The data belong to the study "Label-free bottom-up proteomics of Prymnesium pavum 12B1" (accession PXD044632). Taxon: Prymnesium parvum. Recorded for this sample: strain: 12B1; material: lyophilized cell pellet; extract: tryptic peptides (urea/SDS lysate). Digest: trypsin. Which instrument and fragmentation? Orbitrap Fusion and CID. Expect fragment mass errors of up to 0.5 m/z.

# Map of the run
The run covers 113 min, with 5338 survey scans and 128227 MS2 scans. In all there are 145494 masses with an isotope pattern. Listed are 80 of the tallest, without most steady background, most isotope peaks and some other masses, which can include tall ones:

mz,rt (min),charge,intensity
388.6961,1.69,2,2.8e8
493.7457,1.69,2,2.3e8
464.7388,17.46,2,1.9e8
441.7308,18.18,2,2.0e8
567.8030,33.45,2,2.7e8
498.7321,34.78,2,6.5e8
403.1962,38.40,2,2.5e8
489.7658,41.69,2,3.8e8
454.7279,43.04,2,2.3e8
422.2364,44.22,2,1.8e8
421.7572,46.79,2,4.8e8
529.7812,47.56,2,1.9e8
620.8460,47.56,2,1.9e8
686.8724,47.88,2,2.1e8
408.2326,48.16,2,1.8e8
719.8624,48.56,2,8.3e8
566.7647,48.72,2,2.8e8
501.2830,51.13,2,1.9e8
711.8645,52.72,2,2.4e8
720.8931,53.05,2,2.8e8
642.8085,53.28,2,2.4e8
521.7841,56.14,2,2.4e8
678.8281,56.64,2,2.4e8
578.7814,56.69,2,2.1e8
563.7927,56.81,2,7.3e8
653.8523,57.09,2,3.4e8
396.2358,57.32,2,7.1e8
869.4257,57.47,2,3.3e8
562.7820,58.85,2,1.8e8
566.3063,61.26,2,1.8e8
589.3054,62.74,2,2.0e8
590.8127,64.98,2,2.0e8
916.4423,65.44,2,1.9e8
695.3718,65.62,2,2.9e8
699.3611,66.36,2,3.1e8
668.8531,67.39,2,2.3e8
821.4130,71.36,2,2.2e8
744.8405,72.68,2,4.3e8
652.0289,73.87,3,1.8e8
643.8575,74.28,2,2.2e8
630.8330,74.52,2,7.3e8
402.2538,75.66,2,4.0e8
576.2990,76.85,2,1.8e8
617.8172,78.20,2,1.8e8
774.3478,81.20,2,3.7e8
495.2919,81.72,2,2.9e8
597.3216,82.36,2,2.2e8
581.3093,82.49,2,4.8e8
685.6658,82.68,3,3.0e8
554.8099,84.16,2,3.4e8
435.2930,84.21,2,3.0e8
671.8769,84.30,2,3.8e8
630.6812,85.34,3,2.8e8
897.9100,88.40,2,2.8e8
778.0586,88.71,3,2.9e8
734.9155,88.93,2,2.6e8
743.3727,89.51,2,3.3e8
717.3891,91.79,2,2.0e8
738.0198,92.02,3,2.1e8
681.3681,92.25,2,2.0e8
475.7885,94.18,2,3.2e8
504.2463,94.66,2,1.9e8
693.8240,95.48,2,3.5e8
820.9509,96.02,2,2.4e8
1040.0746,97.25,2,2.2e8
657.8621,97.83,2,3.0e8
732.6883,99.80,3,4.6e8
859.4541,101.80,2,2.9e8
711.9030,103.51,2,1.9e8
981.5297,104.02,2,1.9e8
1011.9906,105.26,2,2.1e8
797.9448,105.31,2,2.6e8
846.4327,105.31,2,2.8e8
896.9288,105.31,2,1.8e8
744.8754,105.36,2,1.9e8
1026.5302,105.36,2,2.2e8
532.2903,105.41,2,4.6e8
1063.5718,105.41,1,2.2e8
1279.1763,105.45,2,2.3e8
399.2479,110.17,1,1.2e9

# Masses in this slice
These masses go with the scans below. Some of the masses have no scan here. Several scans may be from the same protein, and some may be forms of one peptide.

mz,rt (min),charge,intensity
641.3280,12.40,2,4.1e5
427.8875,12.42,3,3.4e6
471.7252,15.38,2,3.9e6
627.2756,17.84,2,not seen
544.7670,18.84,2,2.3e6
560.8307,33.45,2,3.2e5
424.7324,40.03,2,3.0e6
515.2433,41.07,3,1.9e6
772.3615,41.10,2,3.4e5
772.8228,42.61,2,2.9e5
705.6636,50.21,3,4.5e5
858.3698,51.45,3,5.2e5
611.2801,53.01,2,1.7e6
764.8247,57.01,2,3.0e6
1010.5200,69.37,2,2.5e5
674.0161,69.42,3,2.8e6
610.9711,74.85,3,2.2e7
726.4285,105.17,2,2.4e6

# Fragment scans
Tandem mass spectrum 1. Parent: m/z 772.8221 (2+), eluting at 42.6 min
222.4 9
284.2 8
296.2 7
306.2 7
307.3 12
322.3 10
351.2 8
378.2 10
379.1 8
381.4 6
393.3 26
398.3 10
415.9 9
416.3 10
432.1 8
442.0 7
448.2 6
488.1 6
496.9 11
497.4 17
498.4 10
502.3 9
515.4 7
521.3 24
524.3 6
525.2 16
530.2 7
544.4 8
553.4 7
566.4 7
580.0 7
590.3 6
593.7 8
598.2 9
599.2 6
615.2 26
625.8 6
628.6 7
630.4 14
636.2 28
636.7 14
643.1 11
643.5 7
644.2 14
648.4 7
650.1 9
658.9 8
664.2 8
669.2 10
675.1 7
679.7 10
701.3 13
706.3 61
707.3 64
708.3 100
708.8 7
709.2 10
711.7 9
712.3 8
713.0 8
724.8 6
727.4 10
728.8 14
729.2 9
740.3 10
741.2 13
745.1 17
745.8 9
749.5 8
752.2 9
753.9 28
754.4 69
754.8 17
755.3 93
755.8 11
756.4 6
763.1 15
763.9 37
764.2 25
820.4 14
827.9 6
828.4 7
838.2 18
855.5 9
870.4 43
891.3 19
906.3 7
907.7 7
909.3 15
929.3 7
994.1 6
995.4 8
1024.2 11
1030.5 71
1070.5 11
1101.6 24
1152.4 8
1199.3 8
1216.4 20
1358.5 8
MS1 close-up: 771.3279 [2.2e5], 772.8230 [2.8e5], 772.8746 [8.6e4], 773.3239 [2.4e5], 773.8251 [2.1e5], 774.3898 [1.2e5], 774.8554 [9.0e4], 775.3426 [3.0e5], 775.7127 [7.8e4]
Peak assignments: 1030.5 y8; 707.3 y6; 870.4 y7; 763.9 precursor-H2O^2; 636.2 y5; 393.3 y3; 521.3 y4; 1101.6 y9; 1216.4 y10; 891.3 b9-H2O; 838.2 b8; 497.4 b6-H2O; 909.3 b9; 644.2 y11^2; 820.4 b8-H2O; 1024.2 b10; 416.3 a5; 322.3 y2; 1358.5 y12; 1152.4 b11; 675.1 b7; 515.4 b6
Possible identities:
  VSAADAC(cam)YADQAM(ox)R | very high, 99%

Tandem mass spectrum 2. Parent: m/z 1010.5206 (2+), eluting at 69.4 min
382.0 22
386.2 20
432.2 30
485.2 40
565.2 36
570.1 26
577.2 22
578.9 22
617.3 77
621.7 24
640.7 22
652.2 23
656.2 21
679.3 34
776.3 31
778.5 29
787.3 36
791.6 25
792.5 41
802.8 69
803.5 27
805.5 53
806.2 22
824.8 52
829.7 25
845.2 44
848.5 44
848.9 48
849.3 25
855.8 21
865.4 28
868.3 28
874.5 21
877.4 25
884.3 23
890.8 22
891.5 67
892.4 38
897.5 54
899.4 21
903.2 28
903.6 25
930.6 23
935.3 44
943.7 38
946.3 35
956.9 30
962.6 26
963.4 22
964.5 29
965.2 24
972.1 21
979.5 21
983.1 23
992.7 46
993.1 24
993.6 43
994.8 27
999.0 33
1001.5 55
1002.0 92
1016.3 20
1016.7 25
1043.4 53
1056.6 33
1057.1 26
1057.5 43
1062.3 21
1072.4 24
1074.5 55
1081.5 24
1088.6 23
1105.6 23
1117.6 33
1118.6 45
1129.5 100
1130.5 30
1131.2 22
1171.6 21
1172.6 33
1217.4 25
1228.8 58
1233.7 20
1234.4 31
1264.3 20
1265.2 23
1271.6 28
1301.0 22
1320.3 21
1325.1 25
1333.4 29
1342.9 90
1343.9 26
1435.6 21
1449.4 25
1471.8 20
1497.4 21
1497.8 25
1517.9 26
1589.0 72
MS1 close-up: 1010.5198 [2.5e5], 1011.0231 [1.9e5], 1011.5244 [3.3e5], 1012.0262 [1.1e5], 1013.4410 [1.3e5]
Peak assignments: 1129.5 y11; 1342.9 y13; 617.3 y6; 1589.0 b15; 891.5 b8; 1228.8 y12; 1001.5 precursor-H2O^2; 897.5 y17^2; 1118.6 b10; 792.5 b7; 892.4 b8 M+1; 787.3 y8; 1130.5 y11 M+1; 432.2 y4; 1517.9 b14; 1343.9 y13 M+1; 1016.7 y10; 874.5 b8-NH3; 1471.8 y14; 1233.7 b11
Possible identities:
  LIANHENVLNDVANASPTK | very high, 99%

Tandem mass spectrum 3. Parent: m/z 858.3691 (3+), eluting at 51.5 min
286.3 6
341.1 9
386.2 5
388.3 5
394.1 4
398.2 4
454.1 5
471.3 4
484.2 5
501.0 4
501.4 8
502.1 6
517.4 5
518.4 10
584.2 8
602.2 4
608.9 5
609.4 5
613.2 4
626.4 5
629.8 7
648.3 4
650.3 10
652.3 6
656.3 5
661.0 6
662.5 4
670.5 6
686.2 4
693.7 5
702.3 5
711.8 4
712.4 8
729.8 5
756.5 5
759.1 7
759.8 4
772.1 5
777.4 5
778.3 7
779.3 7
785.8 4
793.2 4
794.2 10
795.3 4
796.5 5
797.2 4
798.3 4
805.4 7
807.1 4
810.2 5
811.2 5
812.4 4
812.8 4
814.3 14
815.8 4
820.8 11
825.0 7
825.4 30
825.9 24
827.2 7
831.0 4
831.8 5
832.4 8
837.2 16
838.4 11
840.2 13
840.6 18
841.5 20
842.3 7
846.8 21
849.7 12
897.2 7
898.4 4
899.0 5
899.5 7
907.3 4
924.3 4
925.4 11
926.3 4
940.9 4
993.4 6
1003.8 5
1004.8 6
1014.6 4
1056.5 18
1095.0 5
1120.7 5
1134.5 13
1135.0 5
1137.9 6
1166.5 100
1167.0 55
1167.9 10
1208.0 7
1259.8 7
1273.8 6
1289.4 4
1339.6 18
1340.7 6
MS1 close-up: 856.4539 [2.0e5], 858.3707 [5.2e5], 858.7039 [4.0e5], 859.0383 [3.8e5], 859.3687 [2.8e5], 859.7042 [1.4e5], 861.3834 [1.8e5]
Peak assignments: 1166.5 y22^2; 825.9 y16^2; 1339.6 y13; 1056.5 y10; 1134.5 b22^2; 925.4 y9; 838.4 y8; 820.8 y23^3; 650.3 y6; 518.4 y15^3; 1340.7 y13 M+1; 386.2 b4; 899.0 y17^2; 484.2 b5-NH3; 648.3 b6; 926.3 y9 M+1; 924.3 b8
Possible identities:
  IQGSDM(ox)EM(ox)PGRPADMSTSTATAMR | very high, 99%

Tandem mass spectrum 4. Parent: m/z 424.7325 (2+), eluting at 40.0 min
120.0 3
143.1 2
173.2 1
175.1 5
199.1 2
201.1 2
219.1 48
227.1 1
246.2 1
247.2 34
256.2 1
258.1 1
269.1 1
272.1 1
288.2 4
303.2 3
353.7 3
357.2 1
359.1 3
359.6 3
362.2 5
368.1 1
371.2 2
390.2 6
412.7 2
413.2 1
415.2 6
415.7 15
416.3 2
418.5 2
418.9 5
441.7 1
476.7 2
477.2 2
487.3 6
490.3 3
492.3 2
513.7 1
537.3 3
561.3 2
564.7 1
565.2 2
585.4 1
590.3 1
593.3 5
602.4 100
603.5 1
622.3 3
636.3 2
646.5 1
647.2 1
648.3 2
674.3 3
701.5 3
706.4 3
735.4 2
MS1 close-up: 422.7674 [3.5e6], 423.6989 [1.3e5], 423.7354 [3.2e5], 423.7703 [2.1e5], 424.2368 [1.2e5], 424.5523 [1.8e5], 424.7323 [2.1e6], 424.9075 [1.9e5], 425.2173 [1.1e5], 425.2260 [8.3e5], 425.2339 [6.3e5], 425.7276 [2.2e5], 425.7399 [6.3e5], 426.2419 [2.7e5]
Peak assignments: 602.4 y5; 219.1 a2; 247.2 b2; 415.7 precursor-H2O^2; 487.3 y4; 362.2 b3; 175.1 y1; 288.2 y2; 701.5 y6; 674.3 b6; 490.3 b4; 561.3 b5; 603.5 y5 M+1
Possible identities:
  FVDQALR | very high, 99%

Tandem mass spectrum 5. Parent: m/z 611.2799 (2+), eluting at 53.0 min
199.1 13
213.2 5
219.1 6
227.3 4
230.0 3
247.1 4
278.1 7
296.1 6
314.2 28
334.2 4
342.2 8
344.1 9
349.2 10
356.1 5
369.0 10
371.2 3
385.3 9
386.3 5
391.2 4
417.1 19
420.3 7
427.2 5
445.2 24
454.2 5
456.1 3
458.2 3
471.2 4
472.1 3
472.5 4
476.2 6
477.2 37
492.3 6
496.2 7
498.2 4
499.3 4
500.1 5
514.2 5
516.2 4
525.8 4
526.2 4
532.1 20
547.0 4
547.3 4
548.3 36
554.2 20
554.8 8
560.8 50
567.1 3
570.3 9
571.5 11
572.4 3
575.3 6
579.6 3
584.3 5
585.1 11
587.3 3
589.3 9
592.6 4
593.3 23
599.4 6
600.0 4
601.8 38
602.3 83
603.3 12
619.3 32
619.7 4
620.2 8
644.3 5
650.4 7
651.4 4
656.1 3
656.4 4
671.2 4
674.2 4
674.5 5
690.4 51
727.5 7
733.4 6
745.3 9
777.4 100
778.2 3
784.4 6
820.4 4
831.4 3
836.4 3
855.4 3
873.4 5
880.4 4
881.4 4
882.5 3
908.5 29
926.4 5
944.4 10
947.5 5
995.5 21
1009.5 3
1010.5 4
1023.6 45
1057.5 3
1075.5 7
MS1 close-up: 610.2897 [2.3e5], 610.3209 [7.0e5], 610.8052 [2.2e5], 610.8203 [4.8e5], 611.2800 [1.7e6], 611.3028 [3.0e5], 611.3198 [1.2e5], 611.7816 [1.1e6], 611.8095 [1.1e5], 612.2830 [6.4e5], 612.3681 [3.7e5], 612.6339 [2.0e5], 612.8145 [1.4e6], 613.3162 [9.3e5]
Peak assignments: 777.4 y9; 602.3 precursor-H2O^2; 690.4 y8; 560.8 y12^2; 1023.6 y11; 477.2 y5; 548.3 y6; 619.3 y7; 908.5 y10; 314.2 b3; 445.2 b4; 532.1 b5; 417.1 a4; 199.1 b2; 349.2 y3; 944.4 b11; 745.3 b8; 278.1 y2; 1075.5 b12; 420.3 y4; 296.1 b3-H2O; 784.4 b9-H2O; 873.4 b10; 427.2 b4-H2O; 514.2 b5-H2O; 926.4 b11-H2O; 1057.5 b12-H2O; 855.4 b10-H2O
Possible identities:
  TPDMSAAAGAAMK | very high, 99%

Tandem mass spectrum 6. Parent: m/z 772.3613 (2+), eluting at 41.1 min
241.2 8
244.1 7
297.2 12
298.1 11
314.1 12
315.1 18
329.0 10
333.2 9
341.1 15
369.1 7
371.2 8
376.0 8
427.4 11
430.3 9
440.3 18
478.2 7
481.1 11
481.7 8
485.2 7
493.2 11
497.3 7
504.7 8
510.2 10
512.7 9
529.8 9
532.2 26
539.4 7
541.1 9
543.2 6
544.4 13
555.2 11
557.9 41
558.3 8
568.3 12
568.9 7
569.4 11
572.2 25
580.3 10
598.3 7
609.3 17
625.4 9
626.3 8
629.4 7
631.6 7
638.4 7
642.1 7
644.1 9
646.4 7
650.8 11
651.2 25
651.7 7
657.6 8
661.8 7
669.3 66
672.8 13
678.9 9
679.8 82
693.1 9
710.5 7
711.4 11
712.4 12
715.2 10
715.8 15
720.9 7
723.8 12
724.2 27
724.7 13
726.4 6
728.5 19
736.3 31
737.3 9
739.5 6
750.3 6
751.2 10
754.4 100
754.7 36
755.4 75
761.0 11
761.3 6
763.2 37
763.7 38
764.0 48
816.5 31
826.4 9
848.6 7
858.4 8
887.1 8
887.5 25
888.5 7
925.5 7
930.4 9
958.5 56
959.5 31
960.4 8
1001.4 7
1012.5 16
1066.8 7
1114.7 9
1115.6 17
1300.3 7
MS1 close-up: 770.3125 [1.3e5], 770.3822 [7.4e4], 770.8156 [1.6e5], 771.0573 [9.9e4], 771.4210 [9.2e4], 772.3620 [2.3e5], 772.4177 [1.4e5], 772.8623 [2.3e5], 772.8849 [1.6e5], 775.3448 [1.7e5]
Peak assignments: 669.3 y6; 958.5 y9; 557.9 y11^2; 763.7 precursor-H2O^2; 959.5 y9 M+1; 816.5 y7; 532.2 y5; 887.5 y8; 315.1 b3; 1012.5 b10; 297.2 b3-H2O; 568.3 b6-H2O; 427.4 y4-H2O; 711.4 b8-NH3; 1114.7 y11; 430.3 b4; 858.4 b9-NH3; 244.1 b2; 629.4 a7; 888.5 y8 M+1; 710.5 b8-H2O
Possible identities:
  NEADGVAAFHSAQAR | very high, 99%

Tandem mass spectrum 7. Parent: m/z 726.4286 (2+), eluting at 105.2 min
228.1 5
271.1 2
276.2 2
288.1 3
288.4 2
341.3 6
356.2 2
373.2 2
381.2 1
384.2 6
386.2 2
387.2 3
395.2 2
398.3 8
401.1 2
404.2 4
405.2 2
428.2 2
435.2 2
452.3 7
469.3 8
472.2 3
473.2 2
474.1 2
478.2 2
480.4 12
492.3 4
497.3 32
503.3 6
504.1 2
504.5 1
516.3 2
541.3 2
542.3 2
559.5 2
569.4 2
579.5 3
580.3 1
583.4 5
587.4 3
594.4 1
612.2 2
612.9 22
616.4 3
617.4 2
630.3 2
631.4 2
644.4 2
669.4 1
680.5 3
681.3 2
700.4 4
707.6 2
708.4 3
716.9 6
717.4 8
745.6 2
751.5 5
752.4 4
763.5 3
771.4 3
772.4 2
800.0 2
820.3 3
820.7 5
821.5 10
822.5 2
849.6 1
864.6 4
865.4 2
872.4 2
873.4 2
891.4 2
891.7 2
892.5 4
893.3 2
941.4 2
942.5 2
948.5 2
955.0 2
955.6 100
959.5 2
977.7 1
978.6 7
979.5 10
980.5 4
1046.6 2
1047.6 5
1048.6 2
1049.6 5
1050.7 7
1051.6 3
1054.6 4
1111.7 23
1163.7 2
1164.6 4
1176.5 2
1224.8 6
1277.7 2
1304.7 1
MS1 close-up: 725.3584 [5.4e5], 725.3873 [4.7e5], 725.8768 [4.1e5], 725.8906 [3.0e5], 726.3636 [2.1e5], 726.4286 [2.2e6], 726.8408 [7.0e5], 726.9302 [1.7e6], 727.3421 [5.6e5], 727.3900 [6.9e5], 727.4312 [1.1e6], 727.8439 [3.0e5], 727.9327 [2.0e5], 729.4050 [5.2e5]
Peak assignments: 955.6 y8; 497.3 b5; 1111.7 y10; 612.9 y11^2; 480.4 b5-NH3; 398.3 b4; 469.3 a5; 341.3 b3; 1224.8 y11; 1049.6 b10; 228.1 b2; 1054.6 y9; 373.2 y6^2; 288.4 y2; 1277.7 b12; 644.4 y5; 745.6 y6; 707.6 b7
Possible identities:
  NIIGVPLTQLDLR | very high, 99%

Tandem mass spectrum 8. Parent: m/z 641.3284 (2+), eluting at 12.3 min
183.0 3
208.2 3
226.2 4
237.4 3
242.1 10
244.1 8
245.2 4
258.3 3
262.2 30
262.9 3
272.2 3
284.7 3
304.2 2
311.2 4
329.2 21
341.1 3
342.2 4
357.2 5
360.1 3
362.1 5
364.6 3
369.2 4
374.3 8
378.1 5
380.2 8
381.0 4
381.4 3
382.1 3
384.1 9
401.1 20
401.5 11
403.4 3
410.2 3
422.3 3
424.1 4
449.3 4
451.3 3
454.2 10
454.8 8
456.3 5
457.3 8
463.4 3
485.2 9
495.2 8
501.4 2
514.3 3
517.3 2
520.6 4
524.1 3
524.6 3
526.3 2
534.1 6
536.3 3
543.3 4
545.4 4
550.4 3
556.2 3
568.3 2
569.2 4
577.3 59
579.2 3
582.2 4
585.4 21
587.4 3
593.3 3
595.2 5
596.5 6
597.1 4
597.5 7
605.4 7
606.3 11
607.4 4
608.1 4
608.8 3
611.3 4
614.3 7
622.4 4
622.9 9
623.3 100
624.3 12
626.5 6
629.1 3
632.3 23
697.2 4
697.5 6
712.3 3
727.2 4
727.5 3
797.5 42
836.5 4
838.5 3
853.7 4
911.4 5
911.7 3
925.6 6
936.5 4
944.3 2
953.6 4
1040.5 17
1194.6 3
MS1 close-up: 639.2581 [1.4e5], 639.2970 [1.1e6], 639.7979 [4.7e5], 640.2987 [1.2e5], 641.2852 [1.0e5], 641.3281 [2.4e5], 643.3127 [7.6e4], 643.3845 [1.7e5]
Peak assignments: 797.5 y7; 632.3 precursor-H2O^2; 329.2 y3 or a3; 585.4 y5; 1040.5 y9; 454.2 y8-H2O^2; 242.1 b2; 485.2 b4; 457.3 y4; 925.6 y8; 357.2 b3; 311.2 y3-H2O; 953.6 b8; 936.5 b8-NH3; 568.3 y5-NH3
Possible identities:
  IQDQPDQKPGR | very high, 99%

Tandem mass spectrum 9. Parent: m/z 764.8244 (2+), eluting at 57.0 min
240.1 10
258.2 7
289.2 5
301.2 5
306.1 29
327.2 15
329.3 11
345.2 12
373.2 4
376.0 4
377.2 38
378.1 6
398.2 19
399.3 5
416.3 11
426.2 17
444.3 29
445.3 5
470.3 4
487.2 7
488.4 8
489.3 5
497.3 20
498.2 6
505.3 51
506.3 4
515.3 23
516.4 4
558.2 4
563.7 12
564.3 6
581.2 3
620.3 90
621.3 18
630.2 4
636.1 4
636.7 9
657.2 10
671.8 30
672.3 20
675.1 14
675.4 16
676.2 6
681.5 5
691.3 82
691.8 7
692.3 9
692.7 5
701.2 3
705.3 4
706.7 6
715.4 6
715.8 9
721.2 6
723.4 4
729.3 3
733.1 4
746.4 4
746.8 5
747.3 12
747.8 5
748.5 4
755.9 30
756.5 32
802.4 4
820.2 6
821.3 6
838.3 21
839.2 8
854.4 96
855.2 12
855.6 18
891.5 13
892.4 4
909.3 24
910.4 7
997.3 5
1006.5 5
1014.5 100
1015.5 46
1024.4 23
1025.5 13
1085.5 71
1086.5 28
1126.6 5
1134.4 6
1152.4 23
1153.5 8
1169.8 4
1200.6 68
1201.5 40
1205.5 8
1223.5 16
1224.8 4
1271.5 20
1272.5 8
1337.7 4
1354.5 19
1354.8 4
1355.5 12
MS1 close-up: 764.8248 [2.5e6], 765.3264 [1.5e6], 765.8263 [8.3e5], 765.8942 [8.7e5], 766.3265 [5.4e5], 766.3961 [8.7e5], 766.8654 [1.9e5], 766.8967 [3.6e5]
Against scan 1, this peptide measures about 16.00 Da lighter. Shared peaks include scan 1's b6, b7, b8, b9, b10 and b11. Shifted by that mass: scan 1's y2 to 306.1, y3 to 377.2, y4 to 505.3, y5 to 620.3, y6 to 691.3.
Peak assignments: 1014.5 y8; 854.4 y7; 620.3 y5; 691.3 y6; 1085.5 y9; 1200.6 y10; 505.3 y4; 1015.5 y8 M+1; 1201.5 y10 M+1; 377.2 y3; 755.9 precursor-H2O^2; 671.8 y12^2; 444.3 b5; 306.1 y2; 1086.5 y9 M+1; 909.3 b9; 1152.4 b11; 1024.4 b10; 515.3 b6; 838.3 b8; 497.3 b6-H2O; 1271.5 y11; 1354.5 b13; 621.3 y5 M+1; 426.2 b5-H2O; 1223.5 b12; 675.4 b7; 891.5 b9-H2O; 1025.5 b10 M+1; 855.2 y7 M+1; 329.3 b4; 240.1 b3-H2O; 715.8 y13^2; 1153.5 b11 M+1; 839.2 b8 M+1; 1272.5 y11 M+1; 1205.5 b12-H2O; 910.4 b9 M+1; 258.2 b3; 378.1 y3 M+1; 1134.4 b11-H2O; 676.2 b7 M+1; 301.2 a4; 997.3 y8-NH3; 289.2 y2-NH3; 445.3 b5 M+1; 892.4 b9-H2O M+1; 516.4 b6 M+1; 506.3 y4 M+1
Possible identities:
  VSAADAC(cam)YADQAMR | very high, 99%

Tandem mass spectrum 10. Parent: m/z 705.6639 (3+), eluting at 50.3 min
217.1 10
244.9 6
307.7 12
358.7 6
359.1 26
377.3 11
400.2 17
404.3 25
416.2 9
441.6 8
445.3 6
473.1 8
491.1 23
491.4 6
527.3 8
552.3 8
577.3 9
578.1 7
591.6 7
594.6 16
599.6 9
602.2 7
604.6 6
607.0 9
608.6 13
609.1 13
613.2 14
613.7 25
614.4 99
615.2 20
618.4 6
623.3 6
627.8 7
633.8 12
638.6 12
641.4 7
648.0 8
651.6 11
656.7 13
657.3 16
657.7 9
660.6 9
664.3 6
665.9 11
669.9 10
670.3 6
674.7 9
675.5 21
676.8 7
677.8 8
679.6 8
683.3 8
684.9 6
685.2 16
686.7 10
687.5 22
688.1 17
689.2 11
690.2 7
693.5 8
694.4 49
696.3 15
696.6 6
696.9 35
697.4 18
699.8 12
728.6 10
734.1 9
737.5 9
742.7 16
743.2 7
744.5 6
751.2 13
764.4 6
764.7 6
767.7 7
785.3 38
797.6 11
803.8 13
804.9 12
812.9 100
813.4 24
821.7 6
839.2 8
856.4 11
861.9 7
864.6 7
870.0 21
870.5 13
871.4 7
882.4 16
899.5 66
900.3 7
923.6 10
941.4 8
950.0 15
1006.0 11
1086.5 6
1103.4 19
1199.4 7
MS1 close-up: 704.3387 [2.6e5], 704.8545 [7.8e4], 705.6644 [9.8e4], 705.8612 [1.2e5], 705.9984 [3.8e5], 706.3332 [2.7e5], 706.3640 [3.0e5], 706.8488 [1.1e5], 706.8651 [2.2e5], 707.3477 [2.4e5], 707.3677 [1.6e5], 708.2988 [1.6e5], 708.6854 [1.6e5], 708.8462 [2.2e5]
Peak assignments: 812.9 y15^2; 614.4 y5; 899.5 y8; 694.4 b13^2; 785.3 y7; 359.1 b3-H2O; 404.3 y3; 491.1 b4; 870.0 y16^2; 615.2 y5 M+1; 1103.4 b10; 685.2 y12^2 or b13-H2O^2; 950.0 y17^2; 609.1 b11^2; 751.2 b14^2; 699.8 precursor-H2O^3; 856.4 b16^2; 665.9 b12^2; 377.3 b3; 728.6 y6; 217.1 b2; 473.1 b4-H2O; 552.3 b10^2; 764.4 y14^2
Possible identities:
  DTC(cam)NPSADKNINGNPLTQR | very high, 99%

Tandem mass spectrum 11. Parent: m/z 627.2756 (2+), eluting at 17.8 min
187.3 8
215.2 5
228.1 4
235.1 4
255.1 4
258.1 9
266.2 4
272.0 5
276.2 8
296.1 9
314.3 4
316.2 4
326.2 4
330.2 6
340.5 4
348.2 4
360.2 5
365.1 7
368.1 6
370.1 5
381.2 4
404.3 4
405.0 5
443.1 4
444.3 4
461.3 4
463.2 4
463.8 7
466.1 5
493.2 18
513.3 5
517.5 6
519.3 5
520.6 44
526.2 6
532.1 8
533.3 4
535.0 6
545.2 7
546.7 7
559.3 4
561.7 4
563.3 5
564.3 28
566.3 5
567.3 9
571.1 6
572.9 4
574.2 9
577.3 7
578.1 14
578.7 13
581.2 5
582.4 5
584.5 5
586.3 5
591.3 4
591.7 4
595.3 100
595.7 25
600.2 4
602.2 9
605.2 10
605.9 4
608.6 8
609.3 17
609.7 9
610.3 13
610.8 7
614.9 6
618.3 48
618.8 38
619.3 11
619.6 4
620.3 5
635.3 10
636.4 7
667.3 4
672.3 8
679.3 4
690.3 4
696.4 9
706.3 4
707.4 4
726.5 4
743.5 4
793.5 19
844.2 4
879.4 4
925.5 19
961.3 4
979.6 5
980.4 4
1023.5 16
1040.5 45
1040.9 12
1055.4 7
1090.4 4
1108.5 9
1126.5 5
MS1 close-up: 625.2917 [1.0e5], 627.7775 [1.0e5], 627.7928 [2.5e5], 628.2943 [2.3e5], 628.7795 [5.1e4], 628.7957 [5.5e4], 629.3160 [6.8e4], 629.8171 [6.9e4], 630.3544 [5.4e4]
Peak assignments: 618.3 precursor-H2O^2; 564.3 y6; 793.5 y9; 493.2 y5; 635.3 y7; 296.1 b3-H2O; 672.3 b7-H2O; 276.2 y2-H2O; 1055.4 y11; 365.1 y3; 348.2 y3-NH3; 461.3 b4; 314.3 b3; 706.3 y8; 690.3 b7
Possible identities:
  TPDM(ox)SAAAGAAM(ox)K | very high, 99%

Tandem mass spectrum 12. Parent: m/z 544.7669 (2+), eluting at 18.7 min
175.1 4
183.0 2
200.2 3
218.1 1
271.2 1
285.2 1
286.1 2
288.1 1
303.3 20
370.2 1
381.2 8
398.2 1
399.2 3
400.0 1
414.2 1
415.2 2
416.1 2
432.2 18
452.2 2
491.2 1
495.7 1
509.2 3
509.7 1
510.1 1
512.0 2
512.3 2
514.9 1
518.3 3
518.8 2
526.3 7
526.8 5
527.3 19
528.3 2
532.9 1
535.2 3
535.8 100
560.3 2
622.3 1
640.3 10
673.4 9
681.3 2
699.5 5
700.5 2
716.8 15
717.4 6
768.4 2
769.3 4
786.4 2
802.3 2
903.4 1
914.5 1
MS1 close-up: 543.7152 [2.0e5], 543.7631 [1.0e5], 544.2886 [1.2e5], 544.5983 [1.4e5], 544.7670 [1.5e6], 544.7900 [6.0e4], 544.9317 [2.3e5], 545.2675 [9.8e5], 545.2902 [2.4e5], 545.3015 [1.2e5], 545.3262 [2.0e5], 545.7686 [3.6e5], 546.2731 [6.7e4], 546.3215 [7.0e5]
Peak assignments: 535.8 precursor-H2O^2; 303.3 y2; 527.3 y4-H2O or b5-NH3; 432.2 y3; 640.3 b6-NH3; 673.4 y5; 526.3 b5-H2O; 175.1 y1; 769.3 b7-NH3; 399.2 b4-NH3; 416.1 b4; 802.3 y6; 400.0 b4-NH3 M+1
Possible identities:
  QGTEQLEQR | very high, 99%

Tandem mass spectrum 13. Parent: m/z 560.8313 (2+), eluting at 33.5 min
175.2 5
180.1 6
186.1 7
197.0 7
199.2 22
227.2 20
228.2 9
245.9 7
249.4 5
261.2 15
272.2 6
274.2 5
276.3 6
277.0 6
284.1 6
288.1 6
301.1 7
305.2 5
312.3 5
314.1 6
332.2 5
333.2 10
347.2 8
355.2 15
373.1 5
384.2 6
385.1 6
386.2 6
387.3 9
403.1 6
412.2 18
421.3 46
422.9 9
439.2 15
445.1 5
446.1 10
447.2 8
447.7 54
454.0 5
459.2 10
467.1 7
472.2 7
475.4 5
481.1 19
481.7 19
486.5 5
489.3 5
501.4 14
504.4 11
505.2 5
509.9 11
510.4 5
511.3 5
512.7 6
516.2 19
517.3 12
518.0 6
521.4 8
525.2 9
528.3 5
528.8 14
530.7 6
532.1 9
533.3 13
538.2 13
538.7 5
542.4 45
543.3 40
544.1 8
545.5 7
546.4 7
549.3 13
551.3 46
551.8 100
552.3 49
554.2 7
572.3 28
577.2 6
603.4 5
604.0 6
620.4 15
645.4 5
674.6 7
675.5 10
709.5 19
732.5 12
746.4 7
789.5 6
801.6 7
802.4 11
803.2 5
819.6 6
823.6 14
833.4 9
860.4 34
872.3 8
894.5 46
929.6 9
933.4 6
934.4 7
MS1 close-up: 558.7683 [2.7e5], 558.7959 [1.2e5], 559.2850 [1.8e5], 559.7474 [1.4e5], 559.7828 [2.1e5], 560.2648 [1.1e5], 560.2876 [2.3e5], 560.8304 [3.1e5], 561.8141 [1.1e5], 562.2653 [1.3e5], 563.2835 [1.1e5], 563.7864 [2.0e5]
Peak assignments: 551.8 precursor-H2O^2; 447.7 y8^2; 894.5 y8; 572.3 y5; 199.2 a2; 227.2 b2; 709.5 y6; 412.2 b4; 355.2 y6^2; 620.4 b6; 823.6 y7; 501.4 y4; 549.3 b5; 504.4 y9^2; 387.3 y3; 833.4 b8; 929.6 b9-NH3; 384.2 a4; 288.1 y2; 603.4 b6-NH3; 175.2 y1
Possible identities:
  LIANHANVLR | very high, 99%

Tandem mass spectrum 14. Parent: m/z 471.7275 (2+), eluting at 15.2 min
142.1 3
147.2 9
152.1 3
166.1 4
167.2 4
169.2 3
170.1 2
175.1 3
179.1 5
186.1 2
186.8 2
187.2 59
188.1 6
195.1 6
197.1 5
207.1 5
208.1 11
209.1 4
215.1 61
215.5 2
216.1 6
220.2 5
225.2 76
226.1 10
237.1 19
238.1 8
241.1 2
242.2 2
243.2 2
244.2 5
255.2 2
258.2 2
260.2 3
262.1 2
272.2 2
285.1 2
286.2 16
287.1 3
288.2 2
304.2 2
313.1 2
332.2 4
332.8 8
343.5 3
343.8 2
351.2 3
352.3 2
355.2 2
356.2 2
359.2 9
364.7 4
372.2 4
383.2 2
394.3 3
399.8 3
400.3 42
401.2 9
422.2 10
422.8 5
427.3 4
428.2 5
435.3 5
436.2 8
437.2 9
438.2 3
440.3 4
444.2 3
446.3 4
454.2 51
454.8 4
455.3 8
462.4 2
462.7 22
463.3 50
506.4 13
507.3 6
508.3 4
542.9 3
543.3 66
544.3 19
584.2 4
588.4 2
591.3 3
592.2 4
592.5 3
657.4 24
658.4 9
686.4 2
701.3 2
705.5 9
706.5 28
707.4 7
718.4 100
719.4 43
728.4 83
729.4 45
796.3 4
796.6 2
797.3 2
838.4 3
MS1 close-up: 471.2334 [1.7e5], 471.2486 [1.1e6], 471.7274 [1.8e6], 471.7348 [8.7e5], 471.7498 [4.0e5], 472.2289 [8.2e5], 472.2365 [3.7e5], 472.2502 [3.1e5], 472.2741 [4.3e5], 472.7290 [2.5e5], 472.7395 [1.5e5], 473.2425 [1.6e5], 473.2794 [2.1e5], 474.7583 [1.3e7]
Peak assignments: 728.4 y7; 543.3 y5; 215.1 b2; 187.2 a2; 729.4 y7 M+1; 400.3 b4; 657.4 y6; 462.7 precursor-H2O^2; 544.3 y5 M+1; 286.2 b3; 658.4 y6 M+1; 401.2 b4 M+1; 147.2 y1; 359.2 y3; 244.2 y2-H2O; 428.2 y4-H2O; 197.1 b2-H2O; 446.3 y4; 796.3 b8; 383.2 b4-NH3; 262.1 y2; 258.2 a3
Possible identities:
  DVANPSPDK | very high, 99%

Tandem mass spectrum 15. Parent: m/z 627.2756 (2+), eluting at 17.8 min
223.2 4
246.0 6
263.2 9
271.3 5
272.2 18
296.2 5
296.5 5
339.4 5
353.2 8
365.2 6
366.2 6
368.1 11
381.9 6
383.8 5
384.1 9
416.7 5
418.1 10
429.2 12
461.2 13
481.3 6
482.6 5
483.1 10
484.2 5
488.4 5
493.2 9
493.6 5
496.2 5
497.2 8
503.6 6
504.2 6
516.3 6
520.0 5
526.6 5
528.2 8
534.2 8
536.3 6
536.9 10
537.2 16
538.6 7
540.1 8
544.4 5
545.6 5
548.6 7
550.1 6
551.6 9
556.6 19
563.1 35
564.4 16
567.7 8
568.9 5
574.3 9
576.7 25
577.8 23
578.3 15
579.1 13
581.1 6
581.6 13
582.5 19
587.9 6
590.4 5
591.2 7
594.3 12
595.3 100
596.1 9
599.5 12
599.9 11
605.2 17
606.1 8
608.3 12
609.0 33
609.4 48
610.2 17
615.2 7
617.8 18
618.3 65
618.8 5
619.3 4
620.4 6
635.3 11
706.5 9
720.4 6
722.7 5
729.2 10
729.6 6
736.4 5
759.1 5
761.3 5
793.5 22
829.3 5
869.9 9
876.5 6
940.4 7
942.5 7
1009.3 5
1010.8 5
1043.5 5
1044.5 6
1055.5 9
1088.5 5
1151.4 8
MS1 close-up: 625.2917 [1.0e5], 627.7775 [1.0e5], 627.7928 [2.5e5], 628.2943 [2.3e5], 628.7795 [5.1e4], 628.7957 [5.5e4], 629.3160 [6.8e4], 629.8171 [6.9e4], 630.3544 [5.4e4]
Same precursor as scan 11 and at about the same time. Recurring here: scan 11's b4, y3, y5, y6, y7, y8, y9 and y11.
Peak assignments: 618.3 precursor-H2O^2; 793.5 y9; 564.4 y6; 461.2 b4; 635.3 y7; 1055.5 y11; 493.2 y5; 706.5 y8; 940.4 y10; 942.5 b11-H2O; 365.2 y3; 296.2 b3-H2O; 761.3 b8
Possible identities:
  TPDM(ox)SAAAGAAM(ox)K | very high, 99%

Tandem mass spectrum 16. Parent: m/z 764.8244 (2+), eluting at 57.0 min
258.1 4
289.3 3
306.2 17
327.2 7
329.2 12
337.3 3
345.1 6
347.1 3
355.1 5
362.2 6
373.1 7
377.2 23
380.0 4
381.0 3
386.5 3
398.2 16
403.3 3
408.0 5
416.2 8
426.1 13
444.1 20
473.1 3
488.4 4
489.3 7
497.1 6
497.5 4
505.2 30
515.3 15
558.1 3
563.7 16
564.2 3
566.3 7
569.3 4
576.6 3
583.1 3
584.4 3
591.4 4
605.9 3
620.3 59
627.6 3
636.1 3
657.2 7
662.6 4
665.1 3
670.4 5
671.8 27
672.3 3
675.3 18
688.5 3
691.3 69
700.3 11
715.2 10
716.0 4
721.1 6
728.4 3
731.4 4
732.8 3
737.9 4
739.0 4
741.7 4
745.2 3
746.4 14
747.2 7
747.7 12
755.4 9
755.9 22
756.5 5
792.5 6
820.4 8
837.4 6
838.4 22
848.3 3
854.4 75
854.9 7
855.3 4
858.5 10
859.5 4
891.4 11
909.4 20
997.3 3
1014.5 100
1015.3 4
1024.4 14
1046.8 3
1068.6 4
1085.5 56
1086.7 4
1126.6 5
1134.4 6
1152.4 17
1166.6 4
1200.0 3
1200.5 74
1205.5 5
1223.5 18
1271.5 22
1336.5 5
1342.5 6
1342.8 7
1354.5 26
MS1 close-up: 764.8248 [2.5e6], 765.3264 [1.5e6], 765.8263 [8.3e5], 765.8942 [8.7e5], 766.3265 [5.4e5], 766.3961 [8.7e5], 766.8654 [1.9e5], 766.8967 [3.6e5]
The same precursor as scan 9 and at about the same time. Recurring here: scan 9's y5, y6, y7, y8, y9, y10, y11 and y12^2.
Peak assignments: 1014.5 y8; 854.4 y7; 1200.5 y10; 691.3 y6; 620.3 y5; 1085.5 y9; 505.2 y4; 671.8 y12^2; 1354.5 b13; 377.2 y3; 1271.5 y11; 838.4 b8; 755.9 precursor-H2O^2; 444.1 b5; 909.4 b9; 1223.5 b12; 675.3 b7; 1152.4 b11; 306.2 y2; 515.3 b6; 1024.4 b10; 426.1 b5-H2O; 329.2 b4; 891.4 b9-H2O; 715.2 y13^2; 416.2 a5; 820.4 b8-H2O; 657.2 b7-H2O; 837.4 y7-NH3; 1134.4 b11-H2O; 1205.5 b12-H2O; 1336.5 b13-H2O; 1086.7 y9 M+1; 1015.3 y8 M+1
Possible identities:
  VSAADAC(cam)YADQAMR | very high, 99%

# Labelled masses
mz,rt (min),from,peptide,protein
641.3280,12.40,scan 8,IQDQPDQKPGR,LOV domain-containing protein (A0AB34K2J2)
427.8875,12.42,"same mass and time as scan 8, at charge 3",IQDQPDQKPGR,LOV domain-containing protein (A0AB34K2J2)
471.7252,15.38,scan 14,DVANPSPDK,LOV domain-containing protein (A0AB34K2J2)
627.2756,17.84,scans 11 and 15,TPDM(ox)SAAAGAAM(ox)K,LOV domain-containing protein (A0AB34K2J2)
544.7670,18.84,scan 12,QGTEQLEQR,LOV domain-containing protein (A0AB34K2J2)
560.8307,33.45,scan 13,LIANHANVLR,LOV domain-containing protein (A0AB34K2J2)
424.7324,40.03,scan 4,FVDQALR,LOV domain-containing protein (A0AB34K2J2)
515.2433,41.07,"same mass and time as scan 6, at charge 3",NEADGVAAFHSAQAR,LOV domain-containing protein (A0AB34K2J2)
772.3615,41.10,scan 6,NEADGVAAFHSAQAR,LOV domain-containing protein (A0AB34K2J2)
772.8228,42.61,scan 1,VSAADAC(cam)YADQAM(ox)R,LOV domain-containing protein (A0AB34K2J2)
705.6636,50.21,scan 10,DTC(cam)NPSADKNINGNPLTQR,LOV domain-containing protein (A0AB34K2J2)
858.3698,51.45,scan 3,IQGSDM(ox)EM(ox)PGRPADMSTSTATAMR,LOV domain-containing protein (A0AB34K2J2)
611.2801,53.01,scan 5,TPDMSAAAGAAMK,LOV domain-containing protein (A0AB34K2J2)
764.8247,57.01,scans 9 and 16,VSAADAC(cam)YADQAMR,LOV domain-containing protein (A0AB34K2J2)
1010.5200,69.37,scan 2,LIANHENVLNDVANASPTK,LOV domain-containing protein (A0AB34K2J2)
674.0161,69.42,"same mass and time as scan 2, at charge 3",LIANHENVLNDVANASPTK,LOV domain-containing protein (A0AB34K2J2)
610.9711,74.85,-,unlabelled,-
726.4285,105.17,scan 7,NIIGVPLTQLDLR,LOV domain-containing protein (A0AB34K2J2)

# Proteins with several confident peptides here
- Scans 1, 2, 3, 4, 5, 6, 7, 8, 9, 10, 11, 12, 13, 14, 15 and 16: 12 peptides of LOV domain-containing protein (AB1Y20_009768, A0AB34K2J2). These scans cover residues 610-628, 690-713, 755-764, 843-853, 955-961, 972-980, 1014-1026, 1054-1068, 1075-1106, 1108-1121 and 1239-1247 of its 3658 residues.